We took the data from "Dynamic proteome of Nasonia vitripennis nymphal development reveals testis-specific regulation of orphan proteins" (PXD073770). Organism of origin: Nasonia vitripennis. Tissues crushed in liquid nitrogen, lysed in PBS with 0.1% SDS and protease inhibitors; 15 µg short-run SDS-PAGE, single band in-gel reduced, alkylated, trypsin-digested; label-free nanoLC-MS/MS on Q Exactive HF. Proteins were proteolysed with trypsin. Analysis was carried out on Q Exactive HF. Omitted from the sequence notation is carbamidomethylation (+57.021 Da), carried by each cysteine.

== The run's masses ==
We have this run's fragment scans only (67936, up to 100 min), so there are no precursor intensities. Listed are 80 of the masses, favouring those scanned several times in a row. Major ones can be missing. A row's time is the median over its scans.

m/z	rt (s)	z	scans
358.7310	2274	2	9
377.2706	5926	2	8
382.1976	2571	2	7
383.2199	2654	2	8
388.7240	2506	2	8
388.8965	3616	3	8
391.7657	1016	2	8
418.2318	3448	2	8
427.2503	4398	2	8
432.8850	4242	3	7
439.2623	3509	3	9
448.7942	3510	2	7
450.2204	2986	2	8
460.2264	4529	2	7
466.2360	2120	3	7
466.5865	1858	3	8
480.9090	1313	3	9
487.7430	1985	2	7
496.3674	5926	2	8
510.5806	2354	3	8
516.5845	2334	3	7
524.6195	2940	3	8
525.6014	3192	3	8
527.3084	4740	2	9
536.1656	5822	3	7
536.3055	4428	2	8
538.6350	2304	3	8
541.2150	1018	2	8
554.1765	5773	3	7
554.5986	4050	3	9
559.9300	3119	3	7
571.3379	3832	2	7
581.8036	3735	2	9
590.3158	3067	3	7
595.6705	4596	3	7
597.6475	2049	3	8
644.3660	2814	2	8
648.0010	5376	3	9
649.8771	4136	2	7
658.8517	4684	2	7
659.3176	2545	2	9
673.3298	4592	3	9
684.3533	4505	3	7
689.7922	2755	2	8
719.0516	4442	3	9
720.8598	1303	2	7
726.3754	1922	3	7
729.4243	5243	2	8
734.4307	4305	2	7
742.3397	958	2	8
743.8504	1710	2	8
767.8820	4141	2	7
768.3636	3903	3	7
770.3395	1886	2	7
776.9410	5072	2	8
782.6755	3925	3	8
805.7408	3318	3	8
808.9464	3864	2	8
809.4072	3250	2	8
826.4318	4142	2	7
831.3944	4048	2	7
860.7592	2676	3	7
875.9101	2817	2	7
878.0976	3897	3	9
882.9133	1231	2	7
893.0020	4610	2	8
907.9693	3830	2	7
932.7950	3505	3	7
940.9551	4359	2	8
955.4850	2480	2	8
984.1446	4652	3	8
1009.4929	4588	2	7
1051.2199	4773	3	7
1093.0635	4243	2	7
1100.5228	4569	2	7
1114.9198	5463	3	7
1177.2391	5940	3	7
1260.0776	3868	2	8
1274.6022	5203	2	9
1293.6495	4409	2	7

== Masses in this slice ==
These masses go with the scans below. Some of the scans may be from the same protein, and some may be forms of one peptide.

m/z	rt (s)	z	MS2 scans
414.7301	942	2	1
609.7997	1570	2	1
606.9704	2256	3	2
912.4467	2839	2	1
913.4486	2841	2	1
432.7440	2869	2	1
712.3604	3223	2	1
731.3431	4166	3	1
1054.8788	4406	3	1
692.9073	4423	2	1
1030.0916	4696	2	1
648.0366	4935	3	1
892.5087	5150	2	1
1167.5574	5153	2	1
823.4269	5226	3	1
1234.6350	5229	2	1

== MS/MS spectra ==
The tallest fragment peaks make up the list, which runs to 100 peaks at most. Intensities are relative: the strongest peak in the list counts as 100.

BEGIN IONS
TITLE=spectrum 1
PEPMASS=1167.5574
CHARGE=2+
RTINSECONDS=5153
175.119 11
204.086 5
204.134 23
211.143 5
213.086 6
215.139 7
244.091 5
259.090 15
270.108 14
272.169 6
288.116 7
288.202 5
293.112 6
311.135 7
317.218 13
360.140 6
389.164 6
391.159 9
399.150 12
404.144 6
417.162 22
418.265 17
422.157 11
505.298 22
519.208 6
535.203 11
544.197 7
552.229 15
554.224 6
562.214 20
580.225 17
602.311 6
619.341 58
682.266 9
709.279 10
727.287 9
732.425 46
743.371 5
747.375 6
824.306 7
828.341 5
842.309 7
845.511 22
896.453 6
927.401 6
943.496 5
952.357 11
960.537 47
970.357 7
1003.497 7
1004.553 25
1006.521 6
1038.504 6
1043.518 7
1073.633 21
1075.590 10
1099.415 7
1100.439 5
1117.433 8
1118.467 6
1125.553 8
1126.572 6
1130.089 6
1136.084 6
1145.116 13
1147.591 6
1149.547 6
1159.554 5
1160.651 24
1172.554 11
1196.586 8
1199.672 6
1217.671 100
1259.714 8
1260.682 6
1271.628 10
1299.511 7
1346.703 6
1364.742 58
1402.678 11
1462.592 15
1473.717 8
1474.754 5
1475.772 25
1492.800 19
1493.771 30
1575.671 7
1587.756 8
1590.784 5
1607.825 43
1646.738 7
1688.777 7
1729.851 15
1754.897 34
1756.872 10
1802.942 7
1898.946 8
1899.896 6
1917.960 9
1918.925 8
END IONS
Peak labels:
204.134 → y2
317.218 → y3
418.265 → y4
505.298 → y5
619.341 → y6
732.425 → y7
845.511 → y8
960.537 → y9
1160.651 → y11
1217.671 → y12
1364.742 → y13
1492.800 → y14
1607.825 → y15
1754.897 → y16
1917.960 → y17
288.116 → b3
417.162 → b4
580.225 → b5
727.287 → b6
602.311 → y6-NH3
1199.672 → y12-H2O
1475.772 → y14-NH3
270.108 → b3-H2O
399.150 → b4-H2O
562.214 → b5-H2O
709.279 → b6-H2O
824.306 → b7-H2O
389.164 → a4
552.229 → a5
215.139 → int TL
244.091 → int DQ
259.090 → int EE
293.112 → int EY
360.140 → int TEE
391.159 → int FDQ
404.144 → int EEY-H2O
422.157 → int EEY
554.224 → int YFDQ
Peptide matches:
- GTEEYFDQFGSIDIINSTLGK (very high, 99%)

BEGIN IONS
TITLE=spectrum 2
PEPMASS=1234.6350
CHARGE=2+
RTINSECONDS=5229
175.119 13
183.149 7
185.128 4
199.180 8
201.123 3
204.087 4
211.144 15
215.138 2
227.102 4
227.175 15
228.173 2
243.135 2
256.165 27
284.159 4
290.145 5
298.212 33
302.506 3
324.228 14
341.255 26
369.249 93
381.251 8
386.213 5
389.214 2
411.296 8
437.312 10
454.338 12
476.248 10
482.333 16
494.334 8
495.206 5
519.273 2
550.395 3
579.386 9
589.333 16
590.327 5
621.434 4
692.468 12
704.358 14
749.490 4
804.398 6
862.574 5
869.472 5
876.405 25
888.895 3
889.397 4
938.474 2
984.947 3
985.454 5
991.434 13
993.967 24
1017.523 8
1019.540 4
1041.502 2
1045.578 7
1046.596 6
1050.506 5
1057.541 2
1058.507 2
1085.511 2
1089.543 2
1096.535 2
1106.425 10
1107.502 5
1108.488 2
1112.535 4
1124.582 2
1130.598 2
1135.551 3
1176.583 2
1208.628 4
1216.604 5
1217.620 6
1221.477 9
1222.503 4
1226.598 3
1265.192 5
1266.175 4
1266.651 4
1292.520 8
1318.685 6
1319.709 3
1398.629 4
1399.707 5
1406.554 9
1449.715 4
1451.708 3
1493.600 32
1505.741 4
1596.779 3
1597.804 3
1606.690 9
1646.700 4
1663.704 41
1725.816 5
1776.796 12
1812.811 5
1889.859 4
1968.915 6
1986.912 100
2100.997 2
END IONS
Peak labels:
175.119 → y1
290.145 → y2
389.214 → y3
476.248 → y4
589.333 → y5
704.358 → y6
876.405 → y8
991.434 → y9
1221.477 → y11
1292.520 → y12
1406.554 → y13
1493.600 → y14
1606.690 → y15
1663.704 → y16
1776.796 → y17
888.895 → y17^2
1889.859 → y18
1986.912 → y19
993.967 → y19^2
1050.506 → y20^2
227.175 → b2
298.212 → b3
369.249 → b4
482.333 → b5
579.386 → b6
692.468 → b7
862.574 → b9
1968.915 → y19-H2O
984.947 → y19-H2O^2
985.454 → y19-NH3^2
1041.502 → y20-H2O^2
1112.535 → y22-H2O^2
199.180 → a2
341.255 → a4
454.338 → a5
183.149 → int IP-CO
185.128 → int LA
201.123 → int IS
211.144 → int IP
256.165 → int LAA
324.228 → int IPL
381.251 → int PLLG
437.312 → int IPLL
494.334 → int PLLGI
889.397 → y17^2 M+1
Peptide matches:
- ILAAIPLLGISNADDDGDDISVDR (very high, 99%)

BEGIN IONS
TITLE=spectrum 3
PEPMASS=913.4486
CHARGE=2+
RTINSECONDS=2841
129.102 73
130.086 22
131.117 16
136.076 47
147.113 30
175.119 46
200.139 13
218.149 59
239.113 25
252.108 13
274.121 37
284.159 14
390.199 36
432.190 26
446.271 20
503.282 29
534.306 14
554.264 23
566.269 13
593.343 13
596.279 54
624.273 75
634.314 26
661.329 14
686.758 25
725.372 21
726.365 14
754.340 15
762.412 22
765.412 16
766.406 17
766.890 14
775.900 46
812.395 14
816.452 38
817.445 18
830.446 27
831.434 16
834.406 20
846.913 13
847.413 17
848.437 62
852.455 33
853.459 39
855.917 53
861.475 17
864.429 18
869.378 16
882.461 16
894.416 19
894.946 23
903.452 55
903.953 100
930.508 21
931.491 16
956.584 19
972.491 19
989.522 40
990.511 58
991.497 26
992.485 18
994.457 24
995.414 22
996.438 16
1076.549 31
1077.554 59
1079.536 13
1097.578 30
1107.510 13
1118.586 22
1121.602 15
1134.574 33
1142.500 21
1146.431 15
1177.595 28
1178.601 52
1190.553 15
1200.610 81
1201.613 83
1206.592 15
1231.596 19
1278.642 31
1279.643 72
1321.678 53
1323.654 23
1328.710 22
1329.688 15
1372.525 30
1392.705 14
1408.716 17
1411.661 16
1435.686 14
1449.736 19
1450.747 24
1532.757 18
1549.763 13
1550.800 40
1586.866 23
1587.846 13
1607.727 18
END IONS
Peak labels:
147.113 → y1
218.149 → y2
390.199 → y4
503.282 → y5
634.314 → y6
830.446 → y8
1200.610 → y11
726.365 → y13^2
812.395 → y15^2
855.917 → y16^2
624.273 → b6
834.406 → b8
994.457 → b9
1190.553 → b11
129.102 → y1-H2O
130.086 → y1-NH3
200.139 → y2-H2O
596.279 → a6
903.452 → precursor-H2O^2
903.953 → precursor-H2O^2 M+1
1201.613 → y11 M+1
Peptide matches:
- ISGDNHPICPVMLGDAK isolated at M+2 (very high, 99%)

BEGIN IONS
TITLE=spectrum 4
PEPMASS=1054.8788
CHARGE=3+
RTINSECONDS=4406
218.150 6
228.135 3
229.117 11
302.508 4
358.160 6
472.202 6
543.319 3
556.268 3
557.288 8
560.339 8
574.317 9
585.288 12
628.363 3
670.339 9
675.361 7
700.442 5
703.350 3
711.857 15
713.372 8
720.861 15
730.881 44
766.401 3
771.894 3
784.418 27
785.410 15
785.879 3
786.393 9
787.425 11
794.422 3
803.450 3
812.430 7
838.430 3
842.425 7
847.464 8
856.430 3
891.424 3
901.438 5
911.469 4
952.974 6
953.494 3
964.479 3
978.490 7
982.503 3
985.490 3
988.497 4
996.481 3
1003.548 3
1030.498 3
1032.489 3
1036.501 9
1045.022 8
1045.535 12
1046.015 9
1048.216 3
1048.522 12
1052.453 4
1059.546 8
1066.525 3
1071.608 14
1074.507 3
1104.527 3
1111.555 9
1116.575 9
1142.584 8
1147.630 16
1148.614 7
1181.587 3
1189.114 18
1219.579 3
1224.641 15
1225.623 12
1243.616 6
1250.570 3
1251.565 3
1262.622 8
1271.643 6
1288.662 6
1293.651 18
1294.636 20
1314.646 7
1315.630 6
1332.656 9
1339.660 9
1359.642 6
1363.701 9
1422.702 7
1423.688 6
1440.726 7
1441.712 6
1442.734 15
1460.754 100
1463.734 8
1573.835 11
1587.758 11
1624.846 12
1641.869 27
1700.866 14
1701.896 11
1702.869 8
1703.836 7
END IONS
Peak labels: no assignments
Peptide matches: not identified

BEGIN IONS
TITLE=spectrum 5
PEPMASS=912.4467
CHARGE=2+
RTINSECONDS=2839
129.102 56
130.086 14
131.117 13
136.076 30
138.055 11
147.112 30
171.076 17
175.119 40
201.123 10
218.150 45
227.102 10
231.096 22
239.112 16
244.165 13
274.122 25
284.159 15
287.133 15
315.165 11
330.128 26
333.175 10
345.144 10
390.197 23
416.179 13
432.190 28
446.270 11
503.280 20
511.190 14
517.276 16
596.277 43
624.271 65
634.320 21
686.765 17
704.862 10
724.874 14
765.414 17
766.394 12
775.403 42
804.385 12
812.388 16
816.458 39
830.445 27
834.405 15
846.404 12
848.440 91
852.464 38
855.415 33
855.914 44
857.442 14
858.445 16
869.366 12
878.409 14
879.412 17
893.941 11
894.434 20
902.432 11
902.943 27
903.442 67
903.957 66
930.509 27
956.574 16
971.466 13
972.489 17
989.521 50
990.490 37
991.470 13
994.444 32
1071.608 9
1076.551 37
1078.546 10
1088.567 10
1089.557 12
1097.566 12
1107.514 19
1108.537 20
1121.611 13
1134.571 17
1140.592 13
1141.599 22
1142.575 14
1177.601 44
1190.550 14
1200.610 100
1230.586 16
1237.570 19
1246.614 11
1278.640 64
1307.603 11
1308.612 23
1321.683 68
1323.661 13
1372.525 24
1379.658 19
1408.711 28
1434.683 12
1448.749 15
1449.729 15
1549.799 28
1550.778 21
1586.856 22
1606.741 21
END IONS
Peak labels:
147.112 → y1
218.150 → y2
333.175 → y3
390.197 → y4
503.280 → y5
634.320 → y6
830.445 → y8
1200.610 → y11
812.388 → y15^2
201.123 → b2
624.271 → b6
834.405 → b8
994.444 → b9
1190.550 → b11
1434.683 → b13
1606.741 → b15
129.102 → y1-H2O
130.086 → y1-NH3
315.165 → y3-H2O
596.277 → a6
903.442 → precursor-H2O^2
Peptide matches:
- ISGDNHPICPVMLGDAK (very high, 99%)
Looks chimeric with: ICTGLTTSHSTAFGITR (2+, m/z 911.96): y1 175.119, b2 274.122, b4 432.190, y4 446.270, y10 1076.551, y11 1177.601, y12 1278.640, y14 1448.749, y15 1549.799

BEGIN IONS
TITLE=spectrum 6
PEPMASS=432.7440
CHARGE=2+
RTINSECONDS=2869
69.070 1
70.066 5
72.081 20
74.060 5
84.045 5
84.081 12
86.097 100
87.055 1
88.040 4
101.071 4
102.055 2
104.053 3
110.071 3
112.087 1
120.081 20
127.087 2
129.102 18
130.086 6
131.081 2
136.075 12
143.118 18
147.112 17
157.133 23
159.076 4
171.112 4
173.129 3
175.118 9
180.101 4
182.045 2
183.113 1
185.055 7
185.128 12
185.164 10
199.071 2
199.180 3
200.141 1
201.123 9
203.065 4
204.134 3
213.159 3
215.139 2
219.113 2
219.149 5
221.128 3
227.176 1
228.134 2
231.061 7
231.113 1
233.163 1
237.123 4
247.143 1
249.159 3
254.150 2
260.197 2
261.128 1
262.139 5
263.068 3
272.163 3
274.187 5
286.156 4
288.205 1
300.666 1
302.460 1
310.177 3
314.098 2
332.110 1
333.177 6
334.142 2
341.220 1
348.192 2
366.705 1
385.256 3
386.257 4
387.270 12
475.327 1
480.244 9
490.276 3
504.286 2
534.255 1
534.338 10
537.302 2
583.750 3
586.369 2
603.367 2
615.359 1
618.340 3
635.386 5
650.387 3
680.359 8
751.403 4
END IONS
Peak labels:
147.112 → y1
262.139 → y2
333.177 → y3
480.244 → y4
680.359 → y6
751.403 → y7
185.128 → b2
272.163 → b3
129.102 → y1-H2O
130.086 → y1-NH3
254.150 → b3-H2O
157.133 → a2
131.081 → int AS-CO
159.076 → int AS
173.129 → int SI-CO
183.113 → int SI-H2O
201.123 → int SI
219.113 → int FA
334.142 → int FAD
348.192 → int SIF
84.081 → immonium K-NH3
86.097 → immonium L/I
88.040 → immonium D
120.081 → immonium F
Peptide matches:
- LASIFADK (very high, 99%)
Looks chimeric with: DDTFIVR (2+, m/z 433.22): y1 175.118, b2 231.061, y2 274.187, b3 332.110, y3 387.270, y4 534.338, y5 635.386

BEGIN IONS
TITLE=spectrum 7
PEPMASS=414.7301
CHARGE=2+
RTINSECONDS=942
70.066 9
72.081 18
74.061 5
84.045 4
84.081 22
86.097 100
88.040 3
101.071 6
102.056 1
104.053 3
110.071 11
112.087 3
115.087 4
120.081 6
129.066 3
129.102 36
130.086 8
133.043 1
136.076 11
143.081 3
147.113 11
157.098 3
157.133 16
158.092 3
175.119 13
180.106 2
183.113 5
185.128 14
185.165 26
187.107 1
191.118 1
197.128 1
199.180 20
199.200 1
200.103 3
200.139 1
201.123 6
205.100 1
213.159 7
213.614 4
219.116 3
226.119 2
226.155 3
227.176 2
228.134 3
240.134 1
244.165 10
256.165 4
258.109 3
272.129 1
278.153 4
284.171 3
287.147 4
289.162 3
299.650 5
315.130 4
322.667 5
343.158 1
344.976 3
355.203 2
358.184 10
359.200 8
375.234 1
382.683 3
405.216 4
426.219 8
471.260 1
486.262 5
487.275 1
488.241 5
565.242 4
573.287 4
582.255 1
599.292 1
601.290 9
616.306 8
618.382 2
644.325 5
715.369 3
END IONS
Peak labels:
175.119 → y1
289.162 → y2
426.219 → y3
573.287 → y4
287.147 → y4^2
644.325 → y5
322.667 → y5^2
715.369 → y6
358.184 → y6^2
185.128 → b2
256.165 → b3
158.092 → y1-NH3
157.133 → a2
86.097 → immonium L/I
110.071 → immonium H
112.087 → immonium R-NH3
120.081 → immonium F
Peptide matches:
- LAAFHNR (high, 90%)

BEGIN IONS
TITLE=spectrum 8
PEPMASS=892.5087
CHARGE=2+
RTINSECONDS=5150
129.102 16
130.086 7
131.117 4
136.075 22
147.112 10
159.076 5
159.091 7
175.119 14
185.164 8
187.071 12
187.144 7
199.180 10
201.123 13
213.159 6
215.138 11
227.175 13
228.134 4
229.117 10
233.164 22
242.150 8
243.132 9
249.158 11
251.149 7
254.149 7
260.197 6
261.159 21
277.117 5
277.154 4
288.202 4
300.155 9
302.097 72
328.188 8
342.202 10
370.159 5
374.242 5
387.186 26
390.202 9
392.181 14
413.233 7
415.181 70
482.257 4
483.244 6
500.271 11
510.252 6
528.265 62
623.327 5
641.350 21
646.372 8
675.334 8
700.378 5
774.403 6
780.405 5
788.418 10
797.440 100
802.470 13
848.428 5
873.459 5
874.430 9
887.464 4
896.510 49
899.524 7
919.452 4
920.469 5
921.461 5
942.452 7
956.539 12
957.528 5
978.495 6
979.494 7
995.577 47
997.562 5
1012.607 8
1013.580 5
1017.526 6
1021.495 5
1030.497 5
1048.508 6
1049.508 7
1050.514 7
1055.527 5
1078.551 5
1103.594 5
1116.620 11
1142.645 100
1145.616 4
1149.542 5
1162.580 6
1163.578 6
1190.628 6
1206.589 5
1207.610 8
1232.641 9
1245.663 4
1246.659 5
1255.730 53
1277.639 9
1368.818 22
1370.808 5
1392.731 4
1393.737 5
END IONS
Peak labels: no assignments
Peptide matches: none found

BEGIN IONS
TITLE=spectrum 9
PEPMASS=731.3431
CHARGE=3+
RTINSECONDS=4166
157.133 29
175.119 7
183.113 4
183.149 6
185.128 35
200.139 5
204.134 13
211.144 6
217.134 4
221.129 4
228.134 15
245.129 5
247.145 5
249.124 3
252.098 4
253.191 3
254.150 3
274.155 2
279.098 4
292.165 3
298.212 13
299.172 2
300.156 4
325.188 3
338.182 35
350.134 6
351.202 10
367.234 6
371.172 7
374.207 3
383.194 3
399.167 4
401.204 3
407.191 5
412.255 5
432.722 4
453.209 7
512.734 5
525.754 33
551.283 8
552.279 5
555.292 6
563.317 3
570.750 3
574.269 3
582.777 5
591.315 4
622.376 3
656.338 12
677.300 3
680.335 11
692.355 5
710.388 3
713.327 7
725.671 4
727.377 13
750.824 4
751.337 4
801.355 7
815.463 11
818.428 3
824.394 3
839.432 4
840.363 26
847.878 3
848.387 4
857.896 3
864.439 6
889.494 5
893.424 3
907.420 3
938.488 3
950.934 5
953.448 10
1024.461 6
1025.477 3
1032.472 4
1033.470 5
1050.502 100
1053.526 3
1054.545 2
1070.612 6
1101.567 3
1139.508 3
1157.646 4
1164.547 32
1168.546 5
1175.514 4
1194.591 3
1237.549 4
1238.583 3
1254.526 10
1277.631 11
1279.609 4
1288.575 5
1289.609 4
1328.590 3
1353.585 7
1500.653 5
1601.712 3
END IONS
Peak labels:
204.134 → y2
351.202 → y3
555.292 → y5
656.338 → y6
727.377 → y7
864.439 → y8
432.722 → y8^2
1024.461 → y9
512.734 → y9^2
1139.508 → y10
1254.526 → y11
1353.585 → y12
677.300 → y12^2
1500.653 → y13
750.824 → y13^2
1601.712 → y14
801.355 → y14^2
857.896 → y15^2
893.424 → y16^2
950.934 → y17^2
1032.472 → y18^2
292.165 → b2
407.191 → b3
591.315 → b5
692.355 → b6
839.432 → b7
938.488 → b8
1053.526 → b9
1168.546 → b10
1328.590 → b11
847.878 → b15^2
274.155 → b2-H2O
563.317 → a5
725.671 → precursor-NH3^3
300.156 → int DAL
350.134 → int YDA
401.204 → int DALT
848.387 → b15^2 M+1
Peptide matches:
- KYDALTFVDDCHATGFFGK (very high, 99%)
Looks chimeric with: AILNPLCQVDYR (2+, m/z 731.38): y1 175.119, b2 185.128, b3 298.212, y2 338.182, b4 412.255, y3 453.209, y4 552.279, y5 680.335, y6 840.363, y7 953.448, y8 1050.502, y9 1164.547, y10 1277.631

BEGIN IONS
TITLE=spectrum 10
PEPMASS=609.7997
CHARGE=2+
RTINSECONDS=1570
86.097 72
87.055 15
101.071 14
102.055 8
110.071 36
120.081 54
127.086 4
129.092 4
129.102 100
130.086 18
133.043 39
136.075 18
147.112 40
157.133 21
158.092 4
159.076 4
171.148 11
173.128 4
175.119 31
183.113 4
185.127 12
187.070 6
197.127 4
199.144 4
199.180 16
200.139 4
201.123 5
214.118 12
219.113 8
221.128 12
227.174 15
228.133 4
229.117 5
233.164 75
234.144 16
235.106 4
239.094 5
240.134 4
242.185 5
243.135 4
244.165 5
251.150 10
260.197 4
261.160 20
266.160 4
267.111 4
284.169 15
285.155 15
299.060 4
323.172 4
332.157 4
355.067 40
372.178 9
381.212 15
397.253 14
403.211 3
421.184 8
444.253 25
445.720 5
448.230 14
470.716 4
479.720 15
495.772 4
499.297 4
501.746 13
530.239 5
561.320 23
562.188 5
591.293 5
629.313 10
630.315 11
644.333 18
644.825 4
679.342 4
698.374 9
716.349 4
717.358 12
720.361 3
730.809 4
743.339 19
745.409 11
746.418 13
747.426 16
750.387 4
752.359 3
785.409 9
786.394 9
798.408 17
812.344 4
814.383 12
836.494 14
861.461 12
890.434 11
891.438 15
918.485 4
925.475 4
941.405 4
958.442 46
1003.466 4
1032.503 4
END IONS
Peak labels:
147.112 → y1
284.169 → y2
397.253 → y3
798.408 → y7
958.442 → y8
479.720 → y8^2
261.160 → b2
421.184 → b3
129.102 → y1-H2O
130.086 → y1-NH3
266.160 → y2-H2O
941.405 → y8-NH3
470.716 → y8-H2O^2
233.164 → a2
86.097 → immonium L/I
101.071 → immonium Q
110.071 → immonium H
120.081 → immonium F
133.043 → immonium C(cam)
Peptide matches:
- FICGTQDIHK (high, 95%)

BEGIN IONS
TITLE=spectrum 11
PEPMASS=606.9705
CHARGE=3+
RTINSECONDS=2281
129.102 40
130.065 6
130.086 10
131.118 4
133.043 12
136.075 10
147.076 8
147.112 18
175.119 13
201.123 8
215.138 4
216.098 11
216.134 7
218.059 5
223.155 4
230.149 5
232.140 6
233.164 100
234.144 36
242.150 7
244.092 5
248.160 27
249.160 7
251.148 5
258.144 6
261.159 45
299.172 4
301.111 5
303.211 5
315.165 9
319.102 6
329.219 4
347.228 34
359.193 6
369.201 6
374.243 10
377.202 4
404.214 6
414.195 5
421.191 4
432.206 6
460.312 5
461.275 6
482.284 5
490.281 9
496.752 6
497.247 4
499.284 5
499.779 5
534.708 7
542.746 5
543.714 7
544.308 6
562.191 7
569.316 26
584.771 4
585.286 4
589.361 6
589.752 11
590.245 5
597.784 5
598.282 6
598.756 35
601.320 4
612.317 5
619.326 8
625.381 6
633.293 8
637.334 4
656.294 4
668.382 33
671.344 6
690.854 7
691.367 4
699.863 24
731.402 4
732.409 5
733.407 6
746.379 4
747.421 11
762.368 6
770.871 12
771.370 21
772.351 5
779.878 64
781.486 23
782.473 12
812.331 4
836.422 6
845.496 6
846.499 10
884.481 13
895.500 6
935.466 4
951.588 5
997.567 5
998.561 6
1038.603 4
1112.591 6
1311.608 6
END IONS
Compared with scan 10, this peptide measures about 600.30 Da heavier. Shared peaks include scan 10's b2, b3 and y1. Shifted by that mass, divided by the ion's charge: scan 10's y2 to 884.481 (y7 here), y3 to 997.567 (y8 here), y8^2 to 779.878 (y13^2 here).
Peak labels:
147.112 → y1
248.160 → y2
377.202 → y3
490.281 → y4
619.326 → y5
747.421 → y6
884.481 → y7
997.567 → y8
499.284 → y8^2
1112.591 → y9
699.863 → y12^2
779.878 → y13^2
836.422 → y14^2
261.159 → b2
421.191 → b3
129.102 → y1-H2O
130.086 → y1-NH3
230.149 → y2-H2O
359.193 → y3-H2O
601.320 → y5-H2O
612.317 → y10-NH3^2
690.854 → y12-H2O^2
770.871 → y13-H2O^2
771.370 → y13-NH3^2
1311.608 → b11-H2O
233.164 → a2
216.098 → int QD-CO
218.059 → int CG
223.155 → int IH-CO
244.092 → int QD
251.148 → int IH
258.144 → int KE
133.043 → immonium C(cam)
Peptide matches:
- FICGTQDIHKELETK (very high, 99%)

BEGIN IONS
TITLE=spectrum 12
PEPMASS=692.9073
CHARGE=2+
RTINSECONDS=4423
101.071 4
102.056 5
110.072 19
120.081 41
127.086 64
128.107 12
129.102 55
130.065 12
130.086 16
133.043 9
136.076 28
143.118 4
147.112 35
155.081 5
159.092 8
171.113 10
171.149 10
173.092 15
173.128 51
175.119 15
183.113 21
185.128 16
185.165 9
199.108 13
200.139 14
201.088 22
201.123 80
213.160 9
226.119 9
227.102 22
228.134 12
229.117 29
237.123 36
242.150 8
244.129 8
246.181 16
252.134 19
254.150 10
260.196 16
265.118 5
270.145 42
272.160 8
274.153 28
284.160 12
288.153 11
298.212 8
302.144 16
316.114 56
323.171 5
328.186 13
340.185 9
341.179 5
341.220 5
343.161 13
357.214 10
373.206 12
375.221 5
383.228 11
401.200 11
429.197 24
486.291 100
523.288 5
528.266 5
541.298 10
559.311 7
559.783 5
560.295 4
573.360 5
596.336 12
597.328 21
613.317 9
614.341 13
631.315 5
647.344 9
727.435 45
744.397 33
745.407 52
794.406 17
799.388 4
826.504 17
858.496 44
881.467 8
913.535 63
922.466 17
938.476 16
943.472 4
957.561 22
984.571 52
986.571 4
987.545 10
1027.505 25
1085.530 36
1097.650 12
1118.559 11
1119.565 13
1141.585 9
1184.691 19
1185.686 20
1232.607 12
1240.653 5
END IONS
Peak labels:
147.112 → y1
260.196 → y2
486.291 → y4
727.435 → y6
826.504 → y7
913.535 → y8
984.571 → y9
1097.650 → y10
1184.691 → y11
201.123 → b2
288.153 → b3
559.311 → b6
129.102 → y1-H2O
130.086 → y1-NH3
596.336 → y5-H2O
597.328 → y5-NH3
183.113 → b2-H2O
270.145 → b3-H2O
383.228 → b4-H2O
541.298 → b6-H2O
173.128 → a2
254.150 → int SLA-H2O
272.160 → int SLA
340.185 → int PEL
341.220 → int VLQ
373.206 → int TSLA
101.071 → immonium Q
102.056 → immonium E
1185.686 → y11 M+1
Peptide matches:
- VTSLASVLQPELK (very high, 99%)

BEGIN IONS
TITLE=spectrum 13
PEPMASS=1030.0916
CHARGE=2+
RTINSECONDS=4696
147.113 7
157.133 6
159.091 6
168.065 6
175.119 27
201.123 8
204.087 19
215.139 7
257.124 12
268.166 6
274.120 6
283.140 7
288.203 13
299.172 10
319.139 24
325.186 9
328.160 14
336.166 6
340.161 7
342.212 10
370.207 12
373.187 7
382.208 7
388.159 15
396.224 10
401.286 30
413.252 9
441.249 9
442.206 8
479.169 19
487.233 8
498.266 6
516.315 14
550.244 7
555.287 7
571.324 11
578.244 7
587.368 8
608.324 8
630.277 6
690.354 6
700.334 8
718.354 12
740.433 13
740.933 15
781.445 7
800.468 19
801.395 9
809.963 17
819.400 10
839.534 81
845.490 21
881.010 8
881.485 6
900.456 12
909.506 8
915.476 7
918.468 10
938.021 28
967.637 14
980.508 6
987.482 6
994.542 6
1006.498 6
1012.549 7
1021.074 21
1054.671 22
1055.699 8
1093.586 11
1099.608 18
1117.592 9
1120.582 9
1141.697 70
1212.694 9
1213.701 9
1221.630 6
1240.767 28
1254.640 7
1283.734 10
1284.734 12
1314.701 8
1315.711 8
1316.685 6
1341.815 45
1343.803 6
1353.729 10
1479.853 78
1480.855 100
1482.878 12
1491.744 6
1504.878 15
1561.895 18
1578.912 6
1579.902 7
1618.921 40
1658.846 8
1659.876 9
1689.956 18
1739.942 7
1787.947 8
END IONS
Peak labels:
175.119 → y1
288.203 → y2
401.286 → y3
516.315 → y4
839.534 → y7
967.637 → y8
1054.671 → y9
1141.697 → y10
1240.767 → y11
1341.815 → y12
1504.878 → y13
1561.895 → y14
781.445 → y14^2
1618.921 → y15
809.963 → y15^2
1689.956 → y16
845.490 → y16^2
881.010 → y17^2
909.506 → y18^2
938.021 → y19^2
299.172 → b4
370.207 → b5
441.249 → b6
498.266 → b7
555.287 → b8
718.354 → b9
819.400 → b10
918.468 → b11
700.334 → b9-H2O
801.395 → b10-H2O
900.456 → b11-H2O
987.482 → b12-H2O
157.133 → a2
342.212 → a5
413.252 → a6
690.354 → a9
1021.074 → precursor-H2O^2
201.123 → int TV
257.124 → int GGAA
Peptide matches:
- ALGGAAGGYTVSSKPLIDLLR (high, 90%)

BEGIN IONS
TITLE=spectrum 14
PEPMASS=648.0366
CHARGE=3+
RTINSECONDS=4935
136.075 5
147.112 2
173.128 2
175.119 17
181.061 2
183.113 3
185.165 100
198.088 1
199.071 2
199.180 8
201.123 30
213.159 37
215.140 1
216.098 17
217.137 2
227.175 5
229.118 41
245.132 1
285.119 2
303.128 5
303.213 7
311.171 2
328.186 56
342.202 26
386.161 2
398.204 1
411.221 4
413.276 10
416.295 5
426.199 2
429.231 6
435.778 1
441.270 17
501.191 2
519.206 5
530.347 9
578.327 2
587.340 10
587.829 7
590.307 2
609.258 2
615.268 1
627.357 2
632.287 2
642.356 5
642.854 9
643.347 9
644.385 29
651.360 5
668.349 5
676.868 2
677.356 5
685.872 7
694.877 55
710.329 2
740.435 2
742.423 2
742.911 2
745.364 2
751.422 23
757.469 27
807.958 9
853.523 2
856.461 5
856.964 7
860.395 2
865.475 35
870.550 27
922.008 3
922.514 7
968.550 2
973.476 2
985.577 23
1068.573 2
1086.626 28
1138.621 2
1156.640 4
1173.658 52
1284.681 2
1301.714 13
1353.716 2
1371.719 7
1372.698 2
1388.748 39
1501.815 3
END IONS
Peak labels:
175.119 → y1
303.213 → y2
416.295 → y3
644.385 → y5
757.469 → y6
870.550 → y7
435.778 → y7^2
985.577 → y8
1086.626 → y9
1173.658 → y10
1301.714 → y11
651.360 → y11^2
1388.748 → y12
694.877 → y12^2
751.422 → y13^2
807.958 → y14^2
865.475 → y15^2
922.008 → y16^2
213.159 → b2
328.186 → b3
441.270 → b4
627.357 → y5-NH3
740.435 → y6-NH3
853.523 → y7-NH3
968.550 → y8-NH3
1156.640 → y10-NH3
578.327 → y10-H2O^2
1284.681 → y11-NH3
642.854 → y11-NH3^2
1371.719 → y12-NH3
685.872 → y12-H2O^2
742.911 → y13-NH3^2
856.964 → y15-NH3^2
185.165 → a2
413.276 → a4
642.356 → precursor-NH3^3
173.128 → int IS-CO
183.113 → int IS-H2O
198.088 → int SQ-H2O
199.180 → int LI-CO
201.123 → int IS
216.098 → int SQ
227.175 → int LI
229.118 → int ID
285.119 → int SQS-H2O
303.128 → int SQS
342.202 → int IDL
429.231 → int DLIS
Peptide matches:
- VIDLISQSTDLLNNLKR (very high, 99%)

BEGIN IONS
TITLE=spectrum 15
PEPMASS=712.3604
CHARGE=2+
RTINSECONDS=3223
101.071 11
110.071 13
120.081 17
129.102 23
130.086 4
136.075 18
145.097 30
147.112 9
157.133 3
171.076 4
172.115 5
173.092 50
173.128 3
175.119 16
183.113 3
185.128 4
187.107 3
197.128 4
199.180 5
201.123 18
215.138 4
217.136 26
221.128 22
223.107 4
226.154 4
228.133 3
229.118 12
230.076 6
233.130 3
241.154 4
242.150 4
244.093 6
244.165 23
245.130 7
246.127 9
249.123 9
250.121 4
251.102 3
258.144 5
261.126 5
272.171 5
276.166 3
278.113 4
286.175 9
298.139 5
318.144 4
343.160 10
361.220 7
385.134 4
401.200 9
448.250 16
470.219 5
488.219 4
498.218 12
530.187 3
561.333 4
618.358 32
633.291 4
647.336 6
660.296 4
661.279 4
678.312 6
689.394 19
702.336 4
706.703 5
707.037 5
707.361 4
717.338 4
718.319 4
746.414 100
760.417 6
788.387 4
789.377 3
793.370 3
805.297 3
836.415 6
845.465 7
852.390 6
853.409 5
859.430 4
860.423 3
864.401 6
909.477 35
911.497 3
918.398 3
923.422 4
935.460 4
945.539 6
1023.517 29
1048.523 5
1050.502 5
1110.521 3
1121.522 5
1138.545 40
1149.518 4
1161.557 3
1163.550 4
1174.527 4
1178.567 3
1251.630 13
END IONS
Peak labels:
175.119 → y1
361.220 → y3
448.250 → y4
561.333 → y5
618.358 → y6
689.394 → y7
746.414 → y8
909.477 → y9
1023.517 → y10
1138.545 → y11
1251.630 → y12
173.092 → b2
286.175 → b3
401.200 → b4
678.312 → b6
1121.522 → y11-NH3
498.218 → b5-NH3
660.296 → b6-H2O
661.279 → b6-NH3
145.097 → a2
157.133 → int AL-CO
173.128 → int LS-CO
183.113 → int LS-H2O
185.128 → int AL
187.107 → int SV
201.123 → int LS
229.118 → int LD
230.076 → int DN
242.150 → int AGL
258.144 → int GLS
278.113 → int NY
343.160 → int LDN
136.075 → immonium Y
Peptide matches:
- TALDNYGAGLSSVR (very high, 99%)

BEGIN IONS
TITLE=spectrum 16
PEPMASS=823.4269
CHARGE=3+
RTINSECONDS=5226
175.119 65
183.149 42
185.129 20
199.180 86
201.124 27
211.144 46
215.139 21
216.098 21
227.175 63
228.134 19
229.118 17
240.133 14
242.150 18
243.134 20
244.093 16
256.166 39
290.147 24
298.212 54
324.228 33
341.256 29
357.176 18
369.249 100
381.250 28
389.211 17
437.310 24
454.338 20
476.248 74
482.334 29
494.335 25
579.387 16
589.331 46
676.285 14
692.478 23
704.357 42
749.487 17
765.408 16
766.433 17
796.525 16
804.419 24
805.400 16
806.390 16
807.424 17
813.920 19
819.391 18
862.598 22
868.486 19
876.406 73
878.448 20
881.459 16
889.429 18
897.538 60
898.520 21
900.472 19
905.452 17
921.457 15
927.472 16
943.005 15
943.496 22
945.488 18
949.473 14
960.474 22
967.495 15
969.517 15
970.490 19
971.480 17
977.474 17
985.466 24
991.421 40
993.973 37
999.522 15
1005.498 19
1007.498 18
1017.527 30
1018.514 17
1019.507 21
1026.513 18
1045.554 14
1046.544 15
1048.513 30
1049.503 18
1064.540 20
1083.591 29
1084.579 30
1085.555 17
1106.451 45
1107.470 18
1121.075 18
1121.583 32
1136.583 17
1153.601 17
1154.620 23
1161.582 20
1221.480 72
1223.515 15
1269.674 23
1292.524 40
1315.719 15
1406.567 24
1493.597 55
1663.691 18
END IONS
The same neutral mass as scan 2, at another charge and at about the same time. Shared peaks include that scan's y8, y9, y11, y12, y13, y14, y16 and y19^2.
Peak labels:
175.119 → y1
290.147 → y2
389.211 → y3
476.248 → y4
589.331 → y5
704.357 → y6
819.391 → y7
876.406 → y8
991.421 → y9
1106.451 → y10
1221.480 → y11
1292.524 → y12
1406.567 → y13
1493.597 → y14
1663.691 → y16
993.973 → y19^2
227.175 → b2
298.212 → b3
369.249 → b4
482.334 → b5
579.387 → b6
692.478 → b7
199.180 → a2
341.256 → a4
454.338 → a5
183.149 → int IP-CO
185.129 → int LA
201.124 → int IS
211.144 → int IP
229.118 → int DI
256.166 → int LAA
324.228 → int IPL
381.250 → int PLLG
437.310 → int IPLL
494.335 → int PLLGI
Peptide matches:
- ILAAIPLLGISNADDDGDDISVDR (high, 90%)

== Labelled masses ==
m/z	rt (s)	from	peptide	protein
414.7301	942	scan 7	LAAFHNR	2-amino-3-ketobutyrate coenzyme A ligase, mitochondrial (A0A7M7G9W3)
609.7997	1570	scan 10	FICGTQDIHK	2-amino-3-ketobutyrate coenzyme A ligase, mitochondrial (A0A7M7G9W3)
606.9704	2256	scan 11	FICGTQDIHKELETK	2-amino-3-ketobutyrate coenzyme A ligase, mitochondrial (A0A7M7G9W3)
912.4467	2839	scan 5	ISGDNHPICPVMLGDAK	2-amino-3-ketobutyrate coenzyme A ligase, mitochondrial (A0A7M7G9W3)
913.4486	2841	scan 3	ISGDNHPICPVMLGDAK isolated at M+2	2-amino-3-ketobutyrate coenzyme A ligase, mitochondrial (A0A7M7G9W3)
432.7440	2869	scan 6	LASIFADK	2-amino-3-ketobutyrate coenzyme A ligase, mitochondrial (A0A7M7G9W3)
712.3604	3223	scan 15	TALDNYGAGLSSVR	2-amino-3-ketobutyrate coenzyme A ligase, mitochondrial (A0A7M7G9W3)
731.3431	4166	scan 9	KYDALTFVDDCHATGFFGK	2-amino-3-ketobutyrate coenzyme A ligase, mitochondrial (A0A7M7G9W3)
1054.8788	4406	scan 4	unassigned	-
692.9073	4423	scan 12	VTSLASVLQPELK	2-amino-3-ketobutyrate coenzyme A ligase, mitochondrial (A0A7M7G9W3)
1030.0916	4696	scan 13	ALGGAAGGYTVSSKPLIDLLR	2-amino-3-ketobutyrate coenzyme A ligase, mitochondrial (A0A7M7G9W3)
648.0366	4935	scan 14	VIDLISQSTDLLNNLKR	2-amino-3-ketobutyrate coenzyme A ligase, mitochondrial (A0A7M7G9W3)
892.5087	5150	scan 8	unassigned	-
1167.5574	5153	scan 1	GTEEYFDQFGSIDIINSTLGK	2-amino-3-ketobutyrate coenzyme A ligase, mitochondrial (A0A7M7G9W3)
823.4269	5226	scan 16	ILAAIPLLGISNADDDGDDISVDR	Uncharacterized protein (A0A7M7QVG1)
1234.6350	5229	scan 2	ILAAIPLLGISNADDDGDDISVDR	Uncharacterized protein (A0A7M7QVG1)

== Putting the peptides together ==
- Scans 1, 3, 5, 6, 7, 9, 10, 11, 12, 13, 14 and 15: 11 peptides of 2-amino-3-ketobutyrate coenzyme A ligase, mitochondrial (100121329, A0A7M7G9W3). These scans cover residues 17-29, 82-117, 215-233, 237-278, 301-317 and 333-357 of its 411 residues.